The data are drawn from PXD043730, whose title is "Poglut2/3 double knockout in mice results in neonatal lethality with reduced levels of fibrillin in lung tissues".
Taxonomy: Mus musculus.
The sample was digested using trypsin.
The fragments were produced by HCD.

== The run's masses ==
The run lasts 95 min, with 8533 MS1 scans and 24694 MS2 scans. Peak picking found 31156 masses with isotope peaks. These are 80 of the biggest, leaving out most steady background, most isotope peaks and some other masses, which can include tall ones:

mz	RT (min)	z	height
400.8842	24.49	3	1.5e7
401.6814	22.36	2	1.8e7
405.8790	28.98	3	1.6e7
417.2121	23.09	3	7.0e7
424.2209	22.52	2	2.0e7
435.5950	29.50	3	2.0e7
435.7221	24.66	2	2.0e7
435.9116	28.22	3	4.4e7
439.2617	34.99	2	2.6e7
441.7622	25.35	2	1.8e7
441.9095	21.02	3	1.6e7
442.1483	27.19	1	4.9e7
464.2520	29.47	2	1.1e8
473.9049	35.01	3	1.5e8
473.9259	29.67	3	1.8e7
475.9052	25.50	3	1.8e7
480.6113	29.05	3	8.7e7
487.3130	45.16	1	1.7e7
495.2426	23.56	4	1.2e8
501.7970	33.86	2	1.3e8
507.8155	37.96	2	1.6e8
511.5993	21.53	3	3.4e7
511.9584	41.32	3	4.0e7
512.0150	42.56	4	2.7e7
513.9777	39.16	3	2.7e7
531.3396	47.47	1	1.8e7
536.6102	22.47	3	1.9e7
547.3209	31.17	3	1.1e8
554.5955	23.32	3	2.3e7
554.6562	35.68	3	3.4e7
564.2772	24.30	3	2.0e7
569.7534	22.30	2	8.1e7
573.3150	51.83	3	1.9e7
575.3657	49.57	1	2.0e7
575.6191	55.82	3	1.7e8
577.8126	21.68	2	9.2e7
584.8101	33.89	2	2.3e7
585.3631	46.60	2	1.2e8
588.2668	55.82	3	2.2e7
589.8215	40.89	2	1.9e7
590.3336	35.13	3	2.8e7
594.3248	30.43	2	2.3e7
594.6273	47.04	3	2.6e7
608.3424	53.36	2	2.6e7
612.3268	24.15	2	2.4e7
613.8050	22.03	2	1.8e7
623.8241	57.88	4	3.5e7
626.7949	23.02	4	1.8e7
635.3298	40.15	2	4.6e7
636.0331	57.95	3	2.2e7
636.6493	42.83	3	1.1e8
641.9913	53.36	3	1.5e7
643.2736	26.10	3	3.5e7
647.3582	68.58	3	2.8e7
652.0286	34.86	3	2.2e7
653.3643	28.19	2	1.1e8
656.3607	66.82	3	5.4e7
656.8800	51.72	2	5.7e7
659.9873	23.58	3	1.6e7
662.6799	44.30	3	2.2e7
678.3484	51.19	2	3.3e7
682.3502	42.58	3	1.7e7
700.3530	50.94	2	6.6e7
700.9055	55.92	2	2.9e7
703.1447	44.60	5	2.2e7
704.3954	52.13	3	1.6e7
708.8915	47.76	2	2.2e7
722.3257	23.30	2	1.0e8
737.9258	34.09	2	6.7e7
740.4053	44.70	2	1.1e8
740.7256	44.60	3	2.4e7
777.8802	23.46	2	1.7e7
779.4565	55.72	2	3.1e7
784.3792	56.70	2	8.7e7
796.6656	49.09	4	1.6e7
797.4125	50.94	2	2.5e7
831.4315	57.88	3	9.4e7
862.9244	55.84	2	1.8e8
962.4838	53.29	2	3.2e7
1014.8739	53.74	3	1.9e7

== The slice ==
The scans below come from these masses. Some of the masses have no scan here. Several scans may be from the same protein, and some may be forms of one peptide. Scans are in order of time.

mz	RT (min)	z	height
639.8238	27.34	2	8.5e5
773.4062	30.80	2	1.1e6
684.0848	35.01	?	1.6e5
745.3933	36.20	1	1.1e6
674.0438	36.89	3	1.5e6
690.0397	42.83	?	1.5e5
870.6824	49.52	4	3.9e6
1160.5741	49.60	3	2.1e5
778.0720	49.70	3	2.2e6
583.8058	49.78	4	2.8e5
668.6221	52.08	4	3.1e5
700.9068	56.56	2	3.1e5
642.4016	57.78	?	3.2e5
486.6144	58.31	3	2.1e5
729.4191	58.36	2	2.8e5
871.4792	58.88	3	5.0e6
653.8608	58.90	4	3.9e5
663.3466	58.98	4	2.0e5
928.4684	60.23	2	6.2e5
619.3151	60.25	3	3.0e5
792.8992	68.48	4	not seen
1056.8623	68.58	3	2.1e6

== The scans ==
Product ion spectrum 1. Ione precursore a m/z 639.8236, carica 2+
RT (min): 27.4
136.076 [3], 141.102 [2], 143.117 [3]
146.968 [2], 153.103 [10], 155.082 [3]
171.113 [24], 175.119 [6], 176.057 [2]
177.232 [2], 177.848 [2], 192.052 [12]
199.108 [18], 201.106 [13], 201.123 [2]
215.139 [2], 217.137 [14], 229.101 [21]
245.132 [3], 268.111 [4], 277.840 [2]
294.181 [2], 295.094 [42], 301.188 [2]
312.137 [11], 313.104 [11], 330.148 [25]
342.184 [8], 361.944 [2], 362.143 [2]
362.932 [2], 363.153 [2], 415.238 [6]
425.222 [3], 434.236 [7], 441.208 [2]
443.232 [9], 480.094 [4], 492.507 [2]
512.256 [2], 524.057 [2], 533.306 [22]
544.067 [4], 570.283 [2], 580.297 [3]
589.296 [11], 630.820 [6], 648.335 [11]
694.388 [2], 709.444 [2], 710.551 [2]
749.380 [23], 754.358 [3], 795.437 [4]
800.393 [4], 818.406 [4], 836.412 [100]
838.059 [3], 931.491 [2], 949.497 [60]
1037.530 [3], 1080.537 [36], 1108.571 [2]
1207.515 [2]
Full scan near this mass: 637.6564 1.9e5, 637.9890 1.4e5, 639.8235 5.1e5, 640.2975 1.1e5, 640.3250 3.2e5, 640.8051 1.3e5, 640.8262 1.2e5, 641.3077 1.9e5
Peak assignments: y1 +R at 175.119; y4 +STA at 434.236; y5 +V at 533.306; y6 +D at 648.335; y7 +T at 749.380; y8 +S at 836.412; y9 +L at 949.497; y10 +M at 1080.537; y11^2+ +P at 589.296; b2 +TP at 199.108; b3 +M at 330.148; b4 +L at 443.232; y8-H2O at 818.406; y9-H2O at 931.491; y11-H2O^2+ at 580.297; b3-H2O at 312.137; b4-H2O at 425.222; b5-H2O at 512.256; a2 at 171.113; a4 at 415.238; precursor-H2O^2+ at 630.820; internal PM-CO at 201.106; internal LS at 201.123; internal ML-CO at 217.137; internal PM at 229.101; internal ML at 245.132; internal PML at 342.184
Suggested sequence: TPMLSTDVSTAR
Assignment confidence: almost certain
Protein: Tenascin (Tnc, Q80YX1)

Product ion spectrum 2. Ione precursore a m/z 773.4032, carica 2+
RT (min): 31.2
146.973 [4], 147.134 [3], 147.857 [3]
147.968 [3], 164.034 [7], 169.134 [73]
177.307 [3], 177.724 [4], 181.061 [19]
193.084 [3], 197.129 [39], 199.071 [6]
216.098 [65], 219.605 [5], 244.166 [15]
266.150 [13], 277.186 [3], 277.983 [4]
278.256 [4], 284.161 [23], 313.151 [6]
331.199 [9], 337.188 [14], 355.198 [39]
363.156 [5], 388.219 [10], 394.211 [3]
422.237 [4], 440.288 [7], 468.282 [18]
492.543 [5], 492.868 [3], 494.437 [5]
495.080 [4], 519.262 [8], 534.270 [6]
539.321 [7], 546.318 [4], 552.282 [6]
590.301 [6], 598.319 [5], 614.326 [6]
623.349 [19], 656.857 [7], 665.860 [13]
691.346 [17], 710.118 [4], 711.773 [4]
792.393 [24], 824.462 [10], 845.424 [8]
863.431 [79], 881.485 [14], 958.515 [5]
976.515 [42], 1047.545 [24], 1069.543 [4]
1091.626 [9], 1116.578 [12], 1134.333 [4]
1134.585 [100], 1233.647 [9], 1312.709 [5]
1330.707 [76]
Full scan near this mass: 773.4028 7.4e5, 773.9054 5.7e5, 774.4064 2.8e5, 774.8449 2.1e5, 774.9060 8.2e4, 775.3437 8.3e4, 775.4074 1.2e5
Peak assignments: y2 +PK at 244.166; y3 +S at 331.199; y4 +G at 388.219; y5 +M at 519.262; y6 +A at 590.301; y7 +T at 691.346; y8 +T at 792.393; y9 +A at 863.431; y10 +I at 976.515; y11 +A at 1047.545; y12 +S at 1134.585; y13 +V at 1233.647; y14 +P at 1330.707; y14^2+ at 665.860; b2 +SQ at 216.098; b3 +P at 313.151; y9-H2O at 845.424; y12-H2O at 1116.578; y14-H2O^2+ at 656.857; b2-NH3 at 199.071; b4-H2O at 394.211; b6-H2O at 552.282; internal PV-CO at 169.134; internal PV at 197.129; internal PVS-H2O at 266.150; internal PVS at 284.161; internal PVSA at 355.198; internal PVSAI at 468.282; internal PVSAIA at 539.321
Suggested sequence: SQPVSAIATTAMGSPK
Assignment confidence: almost certain
Protein: Tenascin (Tnc, Q80YX1)

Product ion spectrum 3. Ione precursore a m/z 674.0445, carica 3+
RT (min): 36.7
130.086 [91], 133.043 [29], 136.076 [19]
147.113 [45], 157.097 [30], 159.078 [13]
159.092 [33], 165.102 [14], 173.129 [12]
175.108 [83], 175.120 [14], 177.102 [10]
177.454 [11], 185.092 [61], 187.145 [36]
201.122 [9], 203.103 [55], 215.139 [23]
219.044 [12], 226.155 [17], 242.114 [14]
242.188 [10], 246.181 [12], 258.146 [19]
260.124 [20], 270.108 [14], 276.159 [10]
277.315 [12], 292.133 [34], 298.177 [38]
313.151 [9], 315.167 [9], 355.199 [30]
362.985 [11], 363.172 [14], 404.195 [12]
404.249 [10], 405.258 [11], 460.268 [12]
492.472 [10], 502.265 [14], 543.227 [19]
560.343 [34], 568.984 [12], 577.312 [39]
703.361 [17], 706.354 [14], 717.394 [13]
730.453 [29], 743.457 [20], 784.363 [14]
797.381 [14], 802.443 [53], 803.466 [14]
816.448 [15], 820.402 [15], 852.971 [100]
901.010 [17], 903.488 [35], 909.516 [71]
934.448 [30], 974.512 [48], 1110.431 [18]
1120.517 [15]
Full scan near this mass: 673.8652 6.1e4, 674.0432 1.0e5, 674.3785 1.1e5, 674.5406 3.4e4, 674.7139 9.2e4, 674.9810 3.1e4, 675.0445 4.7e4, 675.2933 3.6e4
Peak assignments: y1 +K at 147.113; y2 +V at 246.181; y4 +SA at 404.249; y6 +GV at 560.343; y8 +GI at 730.453; y14^2+ at 717.394; y16^2+ +GL at 802.443; y17^2+ +T at 852.971; y17^3+ at 568.984; y18^2+ +L at 909.516; b2 +TT at 203.103; y1-NH3 at 130.086; y18-NH3^2+ at 901.010; b2-H2O at 185.092; b3-H2O at 298.177; a2 at 175.108; internal GV at 157.097; internal TG at 159.078; internal TL-CO at 187.145; internal TL at 215.139; internal VSA at 258.146; internal GVSA at 315.167; Y immonium at 136.076
Suggested sequence: TTLTGLRPGTEYGIGVSAVK
Assignment confidence: highly likely
Protein: Tenascin (Tnc, Q80YX1)

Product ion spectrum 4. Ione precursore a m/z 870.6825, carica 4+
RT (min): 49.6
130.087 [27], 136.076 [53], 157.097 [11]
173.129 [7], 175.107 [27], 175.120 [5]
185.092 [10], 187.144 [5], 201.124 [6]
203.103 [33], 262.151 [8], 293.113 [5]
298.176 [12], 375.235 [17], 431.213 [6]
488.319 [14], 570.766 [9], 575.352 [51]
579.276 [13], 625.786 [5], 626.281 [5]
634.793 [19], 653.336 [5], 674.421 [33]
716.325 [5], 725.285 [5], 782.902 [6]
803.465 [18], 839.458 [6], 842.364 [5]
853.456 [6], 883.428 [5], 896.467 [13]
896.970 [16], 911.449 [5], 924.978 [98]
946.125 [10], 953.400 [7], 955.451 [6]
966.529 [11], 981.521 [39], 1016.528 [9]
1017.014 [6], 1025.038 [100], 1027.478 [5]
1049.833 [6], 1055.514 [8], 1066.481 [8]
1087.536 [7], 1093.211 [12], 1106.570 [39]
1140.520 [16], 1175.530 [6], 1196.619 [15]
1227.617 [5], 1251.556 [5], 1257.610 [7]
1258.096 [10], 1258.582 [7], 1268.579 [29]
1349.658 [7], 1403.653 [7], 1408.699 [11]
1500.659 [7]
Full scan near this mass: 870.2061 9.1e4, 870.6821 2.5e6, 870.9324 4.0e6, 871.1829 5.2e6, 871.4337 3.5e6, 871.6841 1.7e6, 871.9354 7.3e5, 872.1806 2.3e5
Peak assignments: y1 +R at 175.120; y2 +S at 262.151; y3 +I at 375.235; y4 +L at 488.319; y5 +S at 575.352; y6 +V at 674.421; y7 +E at 803.465; y8 +Y at 966.529; y10 +TE at 1196.619; y12 +PD at 1408.699; y13^2+ +R at 782.902; y15^2+ +NL at 896.467; y16^2+ +G at 924.978; y17^2+ +I at 981.521; y18^2+ +S at 1025.038; y19^2+ +Y at 1106.570; y21^2+ +NQ at 1227.617; y23^2+ +ED at 1349.658; y27^3+ at 1055.514; y28^3+ +I at 1093.211; b2 +TT at 203.103; b4 +ID at 431.213; b8 at 911.449; b10 +DN at 1140.520; b10^2+ at 570.766; b11 +Q at 1268.579; b11^2+ at 634.793; b12^2+ +Y at 716.325; b24^2+ at 1403.653; y18-NH3^2+ at 1016.528; b2-H2O at 185.092; b3-H2O at 298.176; b11-NH3 at 1251.556; b11-H2O^2+ at 625.786; b11-NH3^2+ at 626.281; b13-H2O at 1500.659; a2 at 175.107; internal SI-CO at 173.129; internal SI at 201.124; internal EY at 293.113; Y immonium at 136.076; y15^2+ isotope at 896.970
Suggested sequence: TTIDLTHEDNQYSIGNLRPDTEYEVSLISR
Assignment confidence: almost certain
Protein: Tenascin (Tnc, Q80YX1)

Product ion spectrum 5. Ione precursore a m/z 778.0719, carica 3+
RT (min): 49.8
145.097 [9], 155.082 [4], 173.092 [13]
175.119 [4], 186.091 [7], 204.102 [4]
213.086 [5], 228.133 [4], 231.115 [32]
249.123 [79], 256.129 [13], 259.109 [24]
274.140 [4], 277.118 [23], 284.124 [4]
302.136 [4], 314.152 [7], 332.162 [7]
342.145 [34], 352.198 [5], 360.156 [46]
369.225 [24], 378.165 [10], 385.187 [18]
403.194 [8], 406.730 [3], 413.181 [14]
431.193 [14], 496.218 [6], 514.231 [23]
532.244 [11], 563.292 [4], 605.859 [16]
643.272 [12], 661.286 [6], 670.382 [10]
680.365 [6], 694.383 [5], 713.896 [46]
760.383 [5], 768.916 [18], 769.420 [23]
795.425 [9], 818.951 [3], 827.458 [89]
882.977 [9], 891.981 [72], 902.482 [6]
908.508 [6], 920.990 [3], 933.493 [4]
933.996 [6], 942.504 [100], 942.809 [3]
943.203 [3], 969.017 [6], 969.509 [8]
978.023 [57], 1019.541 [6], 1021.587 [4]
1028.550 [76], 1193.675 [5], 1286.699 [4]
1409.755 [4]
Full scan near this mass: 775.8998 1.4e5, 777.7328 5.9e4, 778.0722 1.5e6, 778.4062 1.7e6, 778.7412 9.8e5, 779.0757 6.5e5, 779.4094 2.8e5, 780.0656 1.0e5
Peak assignments: y1 +R at 175.119; y3 +PP at 369.225; y6^2+ +TWR at 406.730; y10^2+ at 605.859; y11^2+ +E at 670.382; y12^2+ +S at 713.896; y14^2+ +VQ at 827.458; y15^2+ +E at 891.981; y16^2+ +T at 942.504; y17^2+ +A at 978.023; y18^2+ +T at 1028.550; b2 +EF at 277.118; b3 +T at 378.165; y3-NH3 at 352.198; y5-NH3 at 694.383; y6-NH3 at 795.425; y7-NH3 at 908.508; y8-NH3 at 1021.587; y10-NH3 at 1193.675; y12-NH3 at 1409.755; y13-H2O^2+ at 768.916; y13-NH3^2+ at 769.420; y14-NH3^2+ at 818.951; y15-H2O^2+ at 882.977; y16-H2O^2+ at 933.493; y16-NH3^2+ at 933.996; y17-H2O^2+ at 969.017; y17-NH3^2+ at 969.509; y18-H2O^2+ at 1019.541; b2-H2O at 259.109; b3-H2O at 360.156; b4-H2O at 431.193; b5-H2O at 532.244; b6-H2O at 661.286; a2 at 249.123; internal TA-CO at 145.097; internal TA-H2O at 155.082; internal TA at 173.092; internal VQ at 228.133; internal TAT-H2O at 256.129; internal TAT at 274.140; internal ATE-H2O at 284.124; internal ATE at 302.136
Suggested sequence: EFTATEVQSETALLTWRPPR
Assignment confidence: almost certain
Protein: Tenascin (Tnc, Q80YX1)

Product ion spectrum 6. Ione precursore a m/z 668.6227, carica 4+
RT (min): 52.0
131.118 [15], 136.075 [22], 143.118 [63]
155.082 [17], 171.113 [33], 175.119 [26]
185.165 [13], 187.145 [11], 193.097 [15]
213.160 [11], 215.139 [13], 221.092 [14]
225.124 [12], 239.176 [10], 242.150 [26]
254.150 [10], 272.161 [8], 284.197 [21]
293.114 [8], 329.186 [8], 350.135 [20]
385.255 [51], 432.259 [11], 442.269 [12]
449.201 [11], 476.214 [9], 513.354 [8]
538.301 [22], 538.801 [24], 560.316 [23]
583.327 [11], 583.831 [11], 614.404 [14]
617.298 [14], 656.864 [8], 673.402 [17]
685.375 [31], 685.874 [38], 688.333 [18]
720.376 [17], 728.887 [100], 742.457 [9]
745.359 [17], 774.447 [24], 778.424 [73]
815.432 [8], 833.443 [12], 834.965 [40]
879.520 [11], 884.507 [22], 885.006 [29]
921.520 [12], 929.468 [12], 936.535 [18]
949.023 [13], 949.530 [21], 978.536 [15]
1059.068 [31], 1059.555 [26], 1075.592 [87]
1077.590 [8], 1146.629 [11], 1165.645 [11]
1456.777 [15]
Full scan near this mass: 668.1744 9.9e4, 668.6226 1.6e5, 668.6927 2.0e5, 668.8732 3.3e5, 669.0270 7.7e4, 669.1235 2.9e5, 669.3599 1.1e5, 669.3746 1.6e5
Peak assignments: y1 +R at 175.119; y3 +PL at 385.255; y4 +K at 513.354; y5 +T at 614.404; y6 +Q at 742.457; y7 +H at 879.520; y8 +G at 936.535; y10 +TQ at 1165.645; y10^2+ at 583.327; y11^2+ +F at 656.864; y12^2+ +G at 685.375; y13 +S at 1456.777; y13^2+ at 728.887; y14^2+ +V at 778.424; y15^2+ +L at 834.965; y16^2+ +V at 884.507; y17^2+ +E at 949.023; y19^2+ +GY at 1059.068; b2 +GL at 171.113; b3 +I at 284.197; b5 +TG at 442.269; y13-NH3^2+ at 720.376; a2 at 143.118; internal VL-CO at 185.165; internal IT-CO at 187.145; internal GY-CO at 193.097; internal VL at 213.160; internal IT at 215.139; internal GY at 221.092; internal ITG-H2O at 254.150; internal ITG at 272.161; internal YE at 293.114; internal TGIG at 329.186; internal GYE at 350.135; Y immonium at 136.075; y10^2+ isotope at 583.831; y12^2+ isotope at 685.874; y16^2+ isotope at 885.006; y17^2+ isotope at 949.530
Suggested sequence: GLITGIGYEVLVSGFTQGHQTKPLR
Assignment confidence: almost certain
Protein: Tenascin (Tnc, Q80YX1)
Likely interfering peptide: LQPDSGFLAPGFTLQTVGR, 3+, precursor 668.69. Ions: b2 at 242.150; y4 at 432.259; y5 at 560.316; y6 at 673.402; b7 at 745.359; y7 at 774.447; y8 at 921.520; y9 at 978.536; y10 at 1075.592; y11 at 1146.629

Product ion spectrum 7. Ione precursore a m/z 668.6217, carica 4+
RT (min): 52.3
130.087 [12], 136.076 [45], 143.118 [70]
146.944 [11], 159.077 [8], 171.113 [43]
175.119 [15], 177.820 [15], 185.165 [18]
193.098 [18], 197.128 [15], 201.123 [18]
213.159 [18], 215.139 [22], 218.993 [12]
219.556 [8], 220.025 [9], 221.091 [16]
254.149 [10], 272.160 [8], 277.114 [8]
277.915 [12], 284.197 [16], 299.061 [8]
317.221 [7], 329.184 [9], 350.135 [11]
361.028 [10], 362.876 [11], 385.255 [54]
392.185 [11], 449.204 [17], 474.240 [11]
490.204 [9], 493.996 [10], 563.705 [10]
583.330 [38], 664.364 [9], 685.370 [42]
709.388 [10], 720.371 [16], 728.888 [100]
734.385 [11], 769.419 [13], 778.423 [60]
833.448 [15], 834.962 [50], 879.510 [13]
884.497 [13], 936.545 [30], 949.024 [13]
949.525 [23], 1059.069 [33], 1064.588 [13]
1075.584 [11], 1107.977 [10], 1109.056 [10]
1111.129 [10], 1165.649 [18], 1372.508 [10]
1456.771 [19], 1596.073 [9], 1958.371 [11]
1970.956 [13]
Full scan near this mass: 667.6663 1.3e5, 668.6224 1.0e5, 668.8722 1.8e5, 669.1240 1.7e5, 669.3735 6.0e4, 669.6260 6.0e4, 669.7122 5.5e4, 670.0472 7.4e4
The same precursor as scan 6 and at about the same time. Recurring here: scan 6's y12^2+, y13, y13^2+, y14^2+, y15^2+, y16^2+, y17^2+ and y19^2+.
Peak assignments: y1 +R at 175.119; y3 +PL at 385.255; y7 at 879.510; y8 +G at 936.545; y9 +Q at 1064.588; y10 +T at 1165.649; y10^2+ at 583.330; y12^2+ +GF at 685.370; y13 +S at 1456.771; y13^2+ at 728.888; y14^2+ +V at 778.423; y15^2+ +L at 834.962; y16^2+ +V at 884.497; y17^2+ +E at 949.024; y19^2+ +GY at 1059.069; b2 +GL at 171.113; b3 +I at 284.197; y13-NH3^2+ at 720.371; y14-H2O^2+ at 769.419; a2 at 143.118; precursor-NH3^4+ at 664.364; internal TG at 159.077; internal VL-CO at 185.165; internal GY-CO at 193.098; internal IT-H2O at 197.128; internal VL at 213.159; internal IT at 215.139; internal GY at 221.091; internal ITG-H2O at 254.149; internal ITG at 272.160; internal TGIG at 329.184; internal GYE at 350.135; internal YEV at 392.185; internal GYEV at 449.204; Y immonium at 136.076; y17^2+ isotope at 949.525
Suggested sequence: GLITGIGYEVLVSGFTQGHQTKPLR
Assignment confidence: almost certain
Protein: Tenascin (Tnc, Q80YX1)

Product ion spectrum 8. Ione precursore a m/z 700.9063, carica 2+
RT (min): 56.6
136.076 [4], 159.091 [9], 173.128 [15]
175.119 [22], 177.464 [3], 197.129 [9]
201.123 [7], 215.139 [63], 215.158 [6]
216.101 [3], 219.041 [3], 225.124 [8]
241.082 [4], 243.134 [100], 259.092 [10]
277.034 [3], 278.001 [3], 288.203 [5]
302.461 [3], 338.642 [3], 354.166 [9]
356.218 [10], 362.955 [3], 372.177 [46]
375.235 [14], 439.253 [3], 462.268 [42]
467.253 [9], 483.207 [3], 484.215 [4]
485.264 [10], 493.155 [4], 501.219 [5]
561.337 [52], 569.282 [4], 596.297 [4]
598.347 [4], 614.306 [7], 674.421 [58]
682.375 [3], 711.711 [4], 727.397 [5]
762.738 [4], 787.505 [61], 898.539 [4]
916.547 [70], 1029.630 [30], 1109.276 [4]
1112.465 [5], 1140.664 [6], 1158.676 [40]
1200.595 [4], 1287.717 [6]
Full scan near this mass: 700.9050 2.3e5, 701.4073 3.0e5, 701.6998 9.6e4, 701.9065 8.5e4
Peak assignments: y1 +R at 175.119; y2 +L at 288.203; y3 +S at 375.235; y4 +S at 462.268; y5 +V at 561.337; y6 +L at 674.421; y7 +L at 787.505; y8 +E at 916.547; y9 +L at 1029.630; y10 +E at 1158.676; y11 +E at 1287.717; b2 +LE at 243.134; b3 +E at 372.177; b4 +L at 485.264; b5 +E at 614.306; y8-H2O at 898.539; y10-H2O at 1140.664; b2-H2O at 225.124; b3-H2O at 354.166; b4-H2O at 467.253; b5-H2O at 596.297; a2 at 215.139; internal SL-CO at 173.128; internal SL at 201.123; internal EE-H2O at 241.082; internal EE at 259.092; internal LEL at 356.218; internal EELE at 501.219
Suggested sequence: LEELELLVSSLR
Assignment confidence: almost certain
Protein: Tenascin (Tnc, Q80YX1)

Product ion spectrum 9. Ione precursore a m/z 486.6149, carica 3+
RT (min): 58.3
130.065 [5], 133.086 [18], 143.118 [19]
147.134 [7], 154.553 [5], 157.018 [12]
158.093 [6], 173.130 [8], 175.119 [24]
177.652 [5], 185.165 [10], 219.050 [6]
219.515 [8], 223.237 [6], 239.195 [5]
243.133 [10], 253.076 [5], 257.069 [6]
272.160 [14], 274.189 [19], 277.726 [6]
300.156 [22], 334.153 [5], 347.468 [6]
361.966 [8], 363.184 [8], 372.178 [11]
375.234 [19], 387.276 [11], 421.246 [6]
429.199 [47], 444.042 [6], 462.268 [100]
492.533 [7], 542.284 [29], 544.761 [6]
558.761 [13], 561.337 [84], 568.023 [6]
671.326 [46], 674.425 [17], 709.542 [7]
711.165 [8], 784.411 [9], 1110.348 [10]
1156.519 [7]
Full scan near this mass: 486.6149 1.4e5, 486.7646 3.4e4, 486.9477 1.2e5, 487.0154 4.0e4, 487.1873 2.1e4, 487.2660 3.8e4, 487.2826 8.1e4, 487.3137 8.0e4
Relative to scan 8, the neutral mass is about 57.02 Da heavier. Recurring here: that scan's y1, y3, y4, y5 and y6. Moved by the same mass: scan 8's b2 to 300.156, b3 to 429.199, b4 to 542.284, b5 to 671.326.
Peak assignments: y1 +R at 175.119; y3 +SL at 375.234; y4 +S at 462.268; y5 +V at 561.337; y6 +L at 674.425; b2 +[Carbamidomethyl]-LE at 300.156; b3 +E at 429.199; b4 +L at 542.284; b5 +E at 671.326; b6 +L at 784.411; y1-NH3 at 158.093; a1 at 143.118; a2 at 272.160; internal EL at 243.133; internal EEL at 372.178
Suggested sequence: [Carbamidomethyl]-LEELELLVSSLR
Assignment confidence: more likely than not
Protein: Tenascin (Tnc, Q80YX1), if the peptide is right

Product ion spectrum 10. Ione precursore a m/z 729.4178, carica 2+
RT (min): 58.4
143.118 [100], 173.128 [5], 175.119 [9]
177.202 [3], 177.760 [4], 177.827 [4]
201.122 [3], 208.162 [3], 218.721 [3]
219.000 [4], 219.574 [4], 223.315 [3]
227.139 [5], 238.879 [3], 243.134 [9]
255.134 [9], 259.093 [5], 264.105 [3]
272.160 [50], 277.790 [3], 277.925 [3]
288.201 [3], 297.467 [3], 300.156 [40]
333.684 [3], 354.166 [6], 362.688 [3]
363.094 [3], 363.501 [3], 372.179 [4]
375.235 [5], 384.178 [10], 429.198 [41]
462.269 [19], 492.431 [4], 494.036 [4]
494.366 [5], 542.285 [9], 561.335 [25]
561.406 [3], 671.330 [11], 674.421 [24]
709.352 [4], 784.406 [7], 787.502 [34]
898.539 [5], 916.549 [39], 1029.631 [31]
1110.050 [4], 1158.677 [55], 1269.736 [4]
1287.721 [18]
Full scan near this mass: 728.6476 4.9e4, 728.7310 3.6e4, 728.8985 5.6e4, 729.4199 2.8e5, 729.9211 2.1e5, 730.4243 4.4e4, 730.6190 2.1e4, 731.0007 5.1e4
Against scan 8, this peptide measures about 57.02 Da heavier. Recurring here: that scan's y4, y5, y6, y7, y8, y9, y10 and y11. Moved by the same mass: scan 8's b2 to 300.156, b3 to 429.198, b4 to 542.285, b5 to 671.330.
Peak assignments: y1 +R at 175.119; y2 +L at 288.201; y3 +S at 375.235; y4 +S at 462.269; y5 +V at 561.335; y6 +L at 674.421; y7 +L at 787.502; y8 +E at 916.549; y9 +L at 1029.631; y10 +E at 1158.677; y11 +E at 1287.721; b2 +[Carbamidomethyl]-LE at 300.156; b3 +E at 429.198; b4 +L at 542.285; b5 +E at 671.330; b6 +L at 784.406; y8-H2O at 898.539; a1 at 143.118; a2 at 272.160; internal SL-CO at 173.128; internal SL at 201.122; internal EL at 243.134; internal EE at 259.093; internal EEL-H2O at 354.166; internal EEL at 372.179
Suggested sequence: [Carbamidomethyl]-LEELELLVSSLR
Assignment confidence: highly likely
Protein: Tenascin (Tnc, Q80YX1)

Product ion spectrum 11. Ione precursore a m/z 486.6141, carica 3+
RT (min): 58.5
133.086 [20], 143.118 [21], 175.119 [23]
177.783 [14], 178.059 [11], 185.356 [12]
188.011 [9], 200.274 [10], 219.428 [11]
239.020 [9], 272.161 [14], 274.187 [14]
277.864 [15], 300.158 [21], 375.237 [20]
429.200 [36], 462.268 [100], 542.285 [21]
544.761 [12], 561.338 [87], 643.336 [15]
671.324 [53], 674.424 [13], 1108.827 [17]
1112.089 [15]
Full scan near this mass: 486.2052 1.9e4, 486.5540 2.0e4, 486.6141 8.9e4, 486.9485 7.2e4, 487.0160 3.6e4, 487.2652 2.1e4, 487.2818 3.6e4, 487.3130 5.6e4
Same neutral mass as scan 10, in a different charge state and at about the same time. The peaks in common include scan 10's b3, b4, b5, y1, y3, y4, y5 and y6.
Peak assignments: y1 +R at 175.119; y3 +SL at 375.237; y4 +S at 462.268; y5 +V at 561.338; y6 +L at 674.424; b2 +[Carbamidomethyl]-LE at 300.158; b3 +E at 429.200; b4 +L at 542.285; b5 +E at 671.324; a1 at 143.118; a2 at 272.161; a5 at 643.336
Suggested sequence: [Carbamidomethyl]-LEELELLVSSLR
Assignment confidence: more likely than not
Protein: Tenascin (Tnc, Q80YX1), if the peptide is right

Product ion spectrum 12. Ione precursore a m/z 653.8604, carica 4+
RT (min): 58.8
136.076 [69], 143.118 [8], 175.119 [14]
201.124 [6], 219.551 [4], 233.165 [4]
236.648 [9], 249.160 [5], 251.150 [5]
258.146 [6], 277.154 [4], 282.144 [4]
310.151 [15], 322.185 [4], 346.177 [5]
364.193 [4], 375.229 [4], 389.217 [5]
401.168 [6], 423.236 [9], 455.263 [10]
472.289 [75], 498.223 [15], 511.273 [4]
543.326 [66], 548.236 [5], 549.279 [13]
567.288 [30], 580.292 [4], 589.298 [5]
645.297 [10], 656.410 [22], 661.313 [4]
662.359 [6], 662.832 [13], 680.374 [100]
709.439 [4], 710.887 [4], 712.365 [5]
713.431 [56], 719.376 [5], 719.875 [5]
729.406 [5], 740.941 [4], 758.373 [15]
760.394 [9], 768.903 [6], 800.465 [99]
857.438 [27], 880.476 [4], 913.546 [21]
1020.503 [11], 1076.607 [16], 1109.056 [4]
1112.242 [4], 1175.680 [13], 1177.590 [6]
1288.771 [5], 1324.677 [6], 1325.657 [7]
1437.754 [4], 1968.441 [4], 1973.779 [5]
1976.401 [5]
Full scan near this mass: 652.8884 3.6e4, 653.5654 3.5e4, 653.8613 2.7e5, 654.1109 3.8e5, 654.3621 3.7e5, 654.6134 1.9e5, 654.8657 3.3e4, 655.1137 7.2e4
Peak assignments: y1 +R at 175.119; y4 +PSI at 472.289; y4^2+ at 236.648; y5 +A at 543.326; y6 +I at 656.410; y7 +G at 713.431; y8 +S at 800.465; y9 +L at 913.546; y10 +Y at 1076.607; y11 +V at 1175.680; y12 +I at 1288.771; b3 +TAH at 310.151; b4 +I at 423.236; b6 +SG at 567.288; b7 +L at 680.374; b8^2+ +P at 389.217; b12 at 1177.590; b12^2+ at 589.298; b13^2+ +F at 662.832; b14 +I at 1437.754; b14^2+ at 719.376; b15^2+ +V at 768.903; y4-NH3 at 455.263; b6-H2O at 549.279; b7-H2O at 662.359; b12-H2O^2+ at 580.292; internal IS at 201.124; internal YL-CO at 249.160; internal HI at 251.150; internal ISG at 258.146; internal YL at 277.154; internal PPS at 282.144; internal AHI at 322.185; internal PSTD at 401.168; internal PPSTD at 498.223; internal PSTDF at 548.236; Y immonium at 136.076; b14^2+ isotope at 719.875
Suggested sequence: TAHISGLPPSTDFIVYLSGIAPSIR
Assignment confidence: almost certain
Protein: Tenascin (Tnc, Q80YX1)

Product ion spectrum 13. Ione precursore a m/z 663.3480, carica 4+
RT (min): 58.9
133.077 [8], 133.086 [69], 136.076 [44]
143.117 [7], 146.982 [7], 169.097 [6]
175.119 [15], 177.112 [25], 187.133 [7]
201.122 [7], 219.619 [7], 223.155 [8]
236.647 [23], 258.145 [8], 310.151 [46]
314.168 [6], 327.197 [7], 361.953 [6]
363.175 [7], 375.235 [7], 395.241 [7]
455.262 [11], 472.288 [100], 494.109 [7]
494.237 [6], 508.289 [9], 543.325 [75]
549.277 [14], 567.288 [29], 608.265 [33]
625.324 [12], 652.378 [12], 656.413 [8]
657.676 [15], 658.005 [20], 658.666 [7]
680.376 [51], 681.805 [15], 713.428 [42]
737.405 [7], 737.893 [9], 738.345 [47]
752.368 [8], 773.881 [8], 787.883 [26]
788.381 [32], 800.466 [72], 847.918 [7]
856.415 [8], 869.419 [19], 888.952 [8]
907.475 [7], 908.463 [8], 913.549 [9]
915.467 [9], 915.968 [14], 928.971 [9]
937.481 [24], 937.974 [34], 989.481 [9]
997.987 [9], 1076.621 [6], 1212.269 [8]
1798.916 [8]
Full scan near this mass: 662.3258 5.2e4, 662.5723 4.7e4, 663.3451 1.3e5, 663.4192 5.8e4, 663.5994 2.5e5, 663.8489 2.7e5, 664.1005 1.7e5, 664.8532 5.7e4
Against scan 12, this peptide measures about 37.95 Da heavier. Shared peaks include that scan's y4, y4^2+, y5, y6, y7, y8, y9 and y10. Moved by the same mass, divided by the ion's charge: that scan's b12^2+ to 608.265, b13^2+ to 681.805, b14^2+ to 738.345, b15^2+ to 787.883.
Peak assignments: y1 +R at 175.119; y3 +SI at 375.235; y4 +P at 472.288; y4^2+ at 236.647; y5 +A at 543.325; y6 +I at 656.413; y7 +G at 713.428; y8 +S at 800.466; y9 +L at 913.549; y10 +Y at 1076.621; y16^2+ at 888.952; y17^2+ +P at 937.481; b3 +TAH at 310.151; b6 +ISG at 567.288; b7 +L at 680.376; b12^2+ at 608.265; b13^2+ +F at 681.805; b14^2+ +I at 738.345; b15^2+ +V at 787.883; b16^2+ +Y at 869.419; b19^2+ +LSG at 997.987; y4-NH3 at 455.262; y17-NH3^2+ at 928.971; b6-H2O at 549.277; a7 at 652.378; internal AP at 169.097; internal IS at 201.122; internal ISG at 258.145; Y immonium at 136.076; b15^2+ isotope at 788.381
Suggested sequence: TAHISGLPPSTDFIVYLSGIAPSIR plus a calcium ion in place of two protons (+37.947 Da), site not determined
Assignment confidence: highly likely
Protein: Tenascin (Tnc, Q80YX1)

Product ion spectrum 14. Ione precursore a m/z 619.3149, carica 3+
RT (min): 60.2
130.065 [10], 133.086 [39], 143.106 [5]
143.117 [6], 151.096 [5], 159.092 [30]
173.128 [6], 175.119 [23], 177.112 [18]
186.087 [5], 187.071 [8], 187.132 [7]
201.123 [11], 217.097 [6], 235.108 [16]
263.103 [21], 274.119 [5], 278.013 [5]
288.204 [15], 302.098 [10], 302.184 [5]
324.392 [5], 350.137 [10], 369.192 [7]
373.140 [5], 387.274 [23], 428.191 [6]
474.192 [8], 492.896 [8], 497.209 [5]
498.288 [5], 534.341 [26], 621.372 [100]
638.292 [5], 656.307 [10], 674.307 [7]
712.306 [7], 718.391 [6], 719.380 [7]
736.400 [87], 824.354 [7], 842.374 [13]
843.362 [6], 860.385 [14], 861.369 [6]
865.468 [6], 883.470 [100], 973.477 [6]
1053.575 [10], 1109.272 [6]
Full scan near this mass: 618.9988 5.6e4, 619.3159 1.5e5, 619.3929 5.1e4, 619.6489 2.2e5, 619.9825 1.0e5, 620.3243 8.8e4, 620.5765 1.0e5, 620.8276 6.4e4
Peak assignments: y1 +R at 175.119; y2 +I at 288.204; y3 +V at 387.274; y4 +F at 534.341; y5 +S at 621.372; y6 +D at 736.400; y7 +F at 883.470; y9 +GI at 1053.575; b2 +LS at 201.123; b8 at 860.385; y5-H2O^2+ at 302.184; y6-H2O at 718.391; y6-NH3 at 719.380; b3-H2O at 369.192; b6-H2O at 656.307; b8-H2O at 842.374; a2 at 173.128; internal AD at 187.071; internal SF-H2O at 217.097; internal SF at 235.108; internal FD at 263.103; internal SW at 274.119; internal DEG at 302.098; internal FDS at 350.137; W immonium at 159.092
Suggested sequence: LSWTADEGIFDSFVIR
Assignment confidence: almost certain
Protein: Tenascin (Tnc, Q80YX1)

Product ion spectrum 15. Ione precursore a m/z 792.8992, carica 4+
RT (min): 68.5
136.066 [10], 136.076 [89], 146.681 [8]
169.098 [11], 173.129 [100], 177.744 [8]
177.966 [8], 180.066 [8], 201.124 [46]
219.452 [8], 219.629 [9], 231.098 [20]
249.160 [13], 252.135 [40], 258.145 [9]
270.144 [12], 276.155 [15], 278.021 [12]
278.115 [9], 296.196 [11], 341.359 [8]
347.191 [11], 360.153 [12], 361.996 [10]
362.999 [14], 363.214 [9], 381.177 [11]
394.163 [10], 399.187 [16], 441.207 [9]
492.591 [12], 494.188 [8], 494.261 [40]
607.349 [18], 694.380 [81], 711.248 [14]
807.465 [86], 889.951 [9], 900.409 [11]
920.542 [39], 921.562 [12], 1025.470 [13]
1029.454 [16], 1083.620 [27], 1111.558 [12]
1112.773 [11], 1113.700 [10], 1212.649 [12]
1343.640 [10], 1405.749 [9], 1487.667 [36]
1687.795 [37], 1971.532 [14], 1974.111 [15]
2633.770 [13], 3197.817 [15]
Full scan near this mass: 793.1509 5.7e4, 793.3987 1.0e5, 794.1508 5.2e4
Peak assignments: y2 +EK at 276.155; y3 +A at 347.191; y4 +F at 494.261; y5 +I at 607.349; y6 +S at 694.380; y7 +L at 807.465; y8 +I at 920.542; y9 +Y at 1083.620; y10 +E at 1212.649; b2 +TV at 201.124; b15 at 1687.795; y2-H2O at 258.145; b3-H2O at 270.144; b5-H2O at 441.207; a2 at 173.129; internal PA at 169.098; internal TE at 231.098; internal SGNT at 360.153; internal TEY at 394.163; internal EPAT at 399.187; Y immonium at 136.076
Suggested sequence: TVSGNTVEYELHDLEPATEYILSIFAEK
Assignment confidence: highly likely
Protein: Tenascin (Tnc, Q80YX1)

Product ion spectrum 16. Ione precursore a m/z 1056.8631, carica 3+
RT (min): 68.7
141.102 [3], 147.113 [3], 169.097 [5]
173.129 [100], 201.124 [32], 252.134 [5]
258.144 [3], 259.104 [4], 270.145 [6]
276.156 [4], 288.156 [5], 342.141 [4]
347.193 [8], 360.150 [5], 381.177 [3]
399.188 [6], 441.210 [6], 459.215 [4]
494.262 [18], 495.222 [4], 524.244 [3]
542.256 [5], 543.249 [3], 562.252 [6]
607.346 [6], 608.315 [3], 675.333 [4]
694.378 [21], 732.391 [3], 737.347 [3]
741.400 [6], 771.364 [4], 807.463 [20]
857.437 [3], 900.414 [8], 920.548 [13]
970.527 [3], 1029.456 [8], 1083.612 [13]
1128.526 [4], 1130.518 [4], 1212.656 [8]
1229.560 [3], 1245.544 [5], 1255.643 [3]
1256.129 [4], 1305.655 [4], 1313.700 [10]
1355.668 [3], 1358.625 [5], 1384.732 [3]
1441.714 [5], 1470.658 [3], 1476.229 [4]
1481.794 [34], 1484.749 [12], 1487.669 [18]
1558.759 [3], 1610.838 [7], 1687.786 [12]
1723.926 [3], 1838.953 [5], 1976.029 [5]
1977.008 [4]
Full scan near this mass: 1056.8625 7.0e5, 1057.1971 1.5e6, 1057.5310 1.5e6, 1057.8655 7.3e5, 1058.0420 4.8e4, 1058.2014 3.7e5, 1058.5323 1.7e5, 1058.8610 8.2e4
The same neutral mass as scan 15, at another charge and at about the same time. Shared peaks include scan 15's y3, y4, y5, y6, y7, y8, y9 and y10.
Peak assignments: y1 +K at 147.113; y2 +E at 276.156; y3 +A at 347.193; y4 +F at 494.262; y5 +I at 607.346; y6 +S at 694.378; y7 +L at 807.463; y8 +I at 920.548; y9 +Y at 1083.612; y10 +E at 1212.656; y11 +T at 1313.700; y12 +A at 1384.732; y13 +P at 1481.794; y13^2+ at 741.400; y14 +E at 1610.838; y15 +L at 1723.926; y16 +D at 1838.953; b2 +TV at 201.124; b3 +S at 288.156; b15 at 1687.786; y2-H2O at 258.144; y13-H2O^2+ at 732.391; y26-NH3^2+ at 1476.229; b3-H2O at 270.145; b5-H2O at 441.210; b6-H2O at 542.256; a2 at 173.129; internal PA-CO at 141.102; internal PA at 169.097; internal SGN at 259.104; internal SGNT at 360.150; internal EPAT at 399.188; internal ELHD at 495.222; internal PATEY at 562.252; internal PATEYI at 675.333
Suggested sequence: TVSGNTVEYELHDLEPATEYILSIFAEK
Assignment confidence: almost certain
Protein: Tenascin (Tnc, Q80YX1)

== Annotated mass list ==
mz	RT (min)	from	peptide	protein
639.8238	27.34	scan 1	TPMLSTDVSTAR	Tnc
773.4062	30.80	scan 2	SQPVSAIATTAMGSPK	Tnc
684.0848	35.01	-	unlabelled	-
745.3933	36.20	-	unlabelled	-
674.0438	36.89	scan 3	TTLTGLRPGTEYGIGVSAVK	Tnc
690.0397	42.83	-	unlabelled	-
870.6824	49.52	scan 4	TTIDLTHEDNQYSIGNLRPDTEYEVSLISR	Tnc
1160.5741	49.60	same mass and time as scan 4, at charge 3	TTIDLTHEDNQYSIGNLRPDTEYEVSLISR	Tnc
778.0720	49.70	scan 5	EFTATEVQSETALLTWRPPR	Tnc
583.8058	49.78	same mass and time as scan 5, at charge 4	EFTATEVQSETALLTWRPPR	Tnc
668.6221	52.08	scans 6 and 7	GLITGIGYEVLVSGFTQGHQTKPLR	Tnc
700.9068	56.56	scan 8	LEELELLVSSLR	Tnc
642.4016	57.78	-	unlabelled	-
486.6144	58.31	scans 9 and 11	[Carbamidomethyl]-LEELELLVSSLR (uncertain)	Tnc, if the peptide is right
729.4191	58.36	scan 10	[Carbamidomethyl]-LEELELLVSSLR	Tnc
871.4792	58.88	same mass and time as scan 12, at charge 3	TAHISGLPPSTDFIVYLSGIAPSIR	Tnc
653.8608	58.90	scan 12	TAHISGLPPSTDFIVYLSGIAPSIR	Tnc
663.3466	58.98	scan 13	TAHISGLPPSTDFIVYLSGIAPSIR plus a calcium ion in place of two protons (+37.947 Da), site not determined	Tnc
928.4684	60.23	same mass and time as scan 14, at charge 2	LSWTADEGIFDSFVIR	Tnc
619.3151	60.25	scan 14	LSWTADEGIFDSFVIR	Tnc
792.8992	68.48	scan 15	TVSGNTVEYELHDLEPATEYILSIFAEK	Tnc
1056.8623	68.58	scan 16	TVSGNTVEYELHDLEPATEYILSIFAEK	Tnc

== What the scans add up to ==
- Scans 1, 2, 3, 4, 5, 6, 7, 8, 10, 12, 13, 14, 15 and 16: 10 peptides of Tenascin (Tnc, Q80YX1). These scans cover residues 126-137, 847-876, 950-969, 1335-1346, 1401-1425, 1497-1521, 1547-1562, 1608-1623, 1753-1780 and 1801-1820 of its 2110 residues. Scans 9 and 11 may belong here too.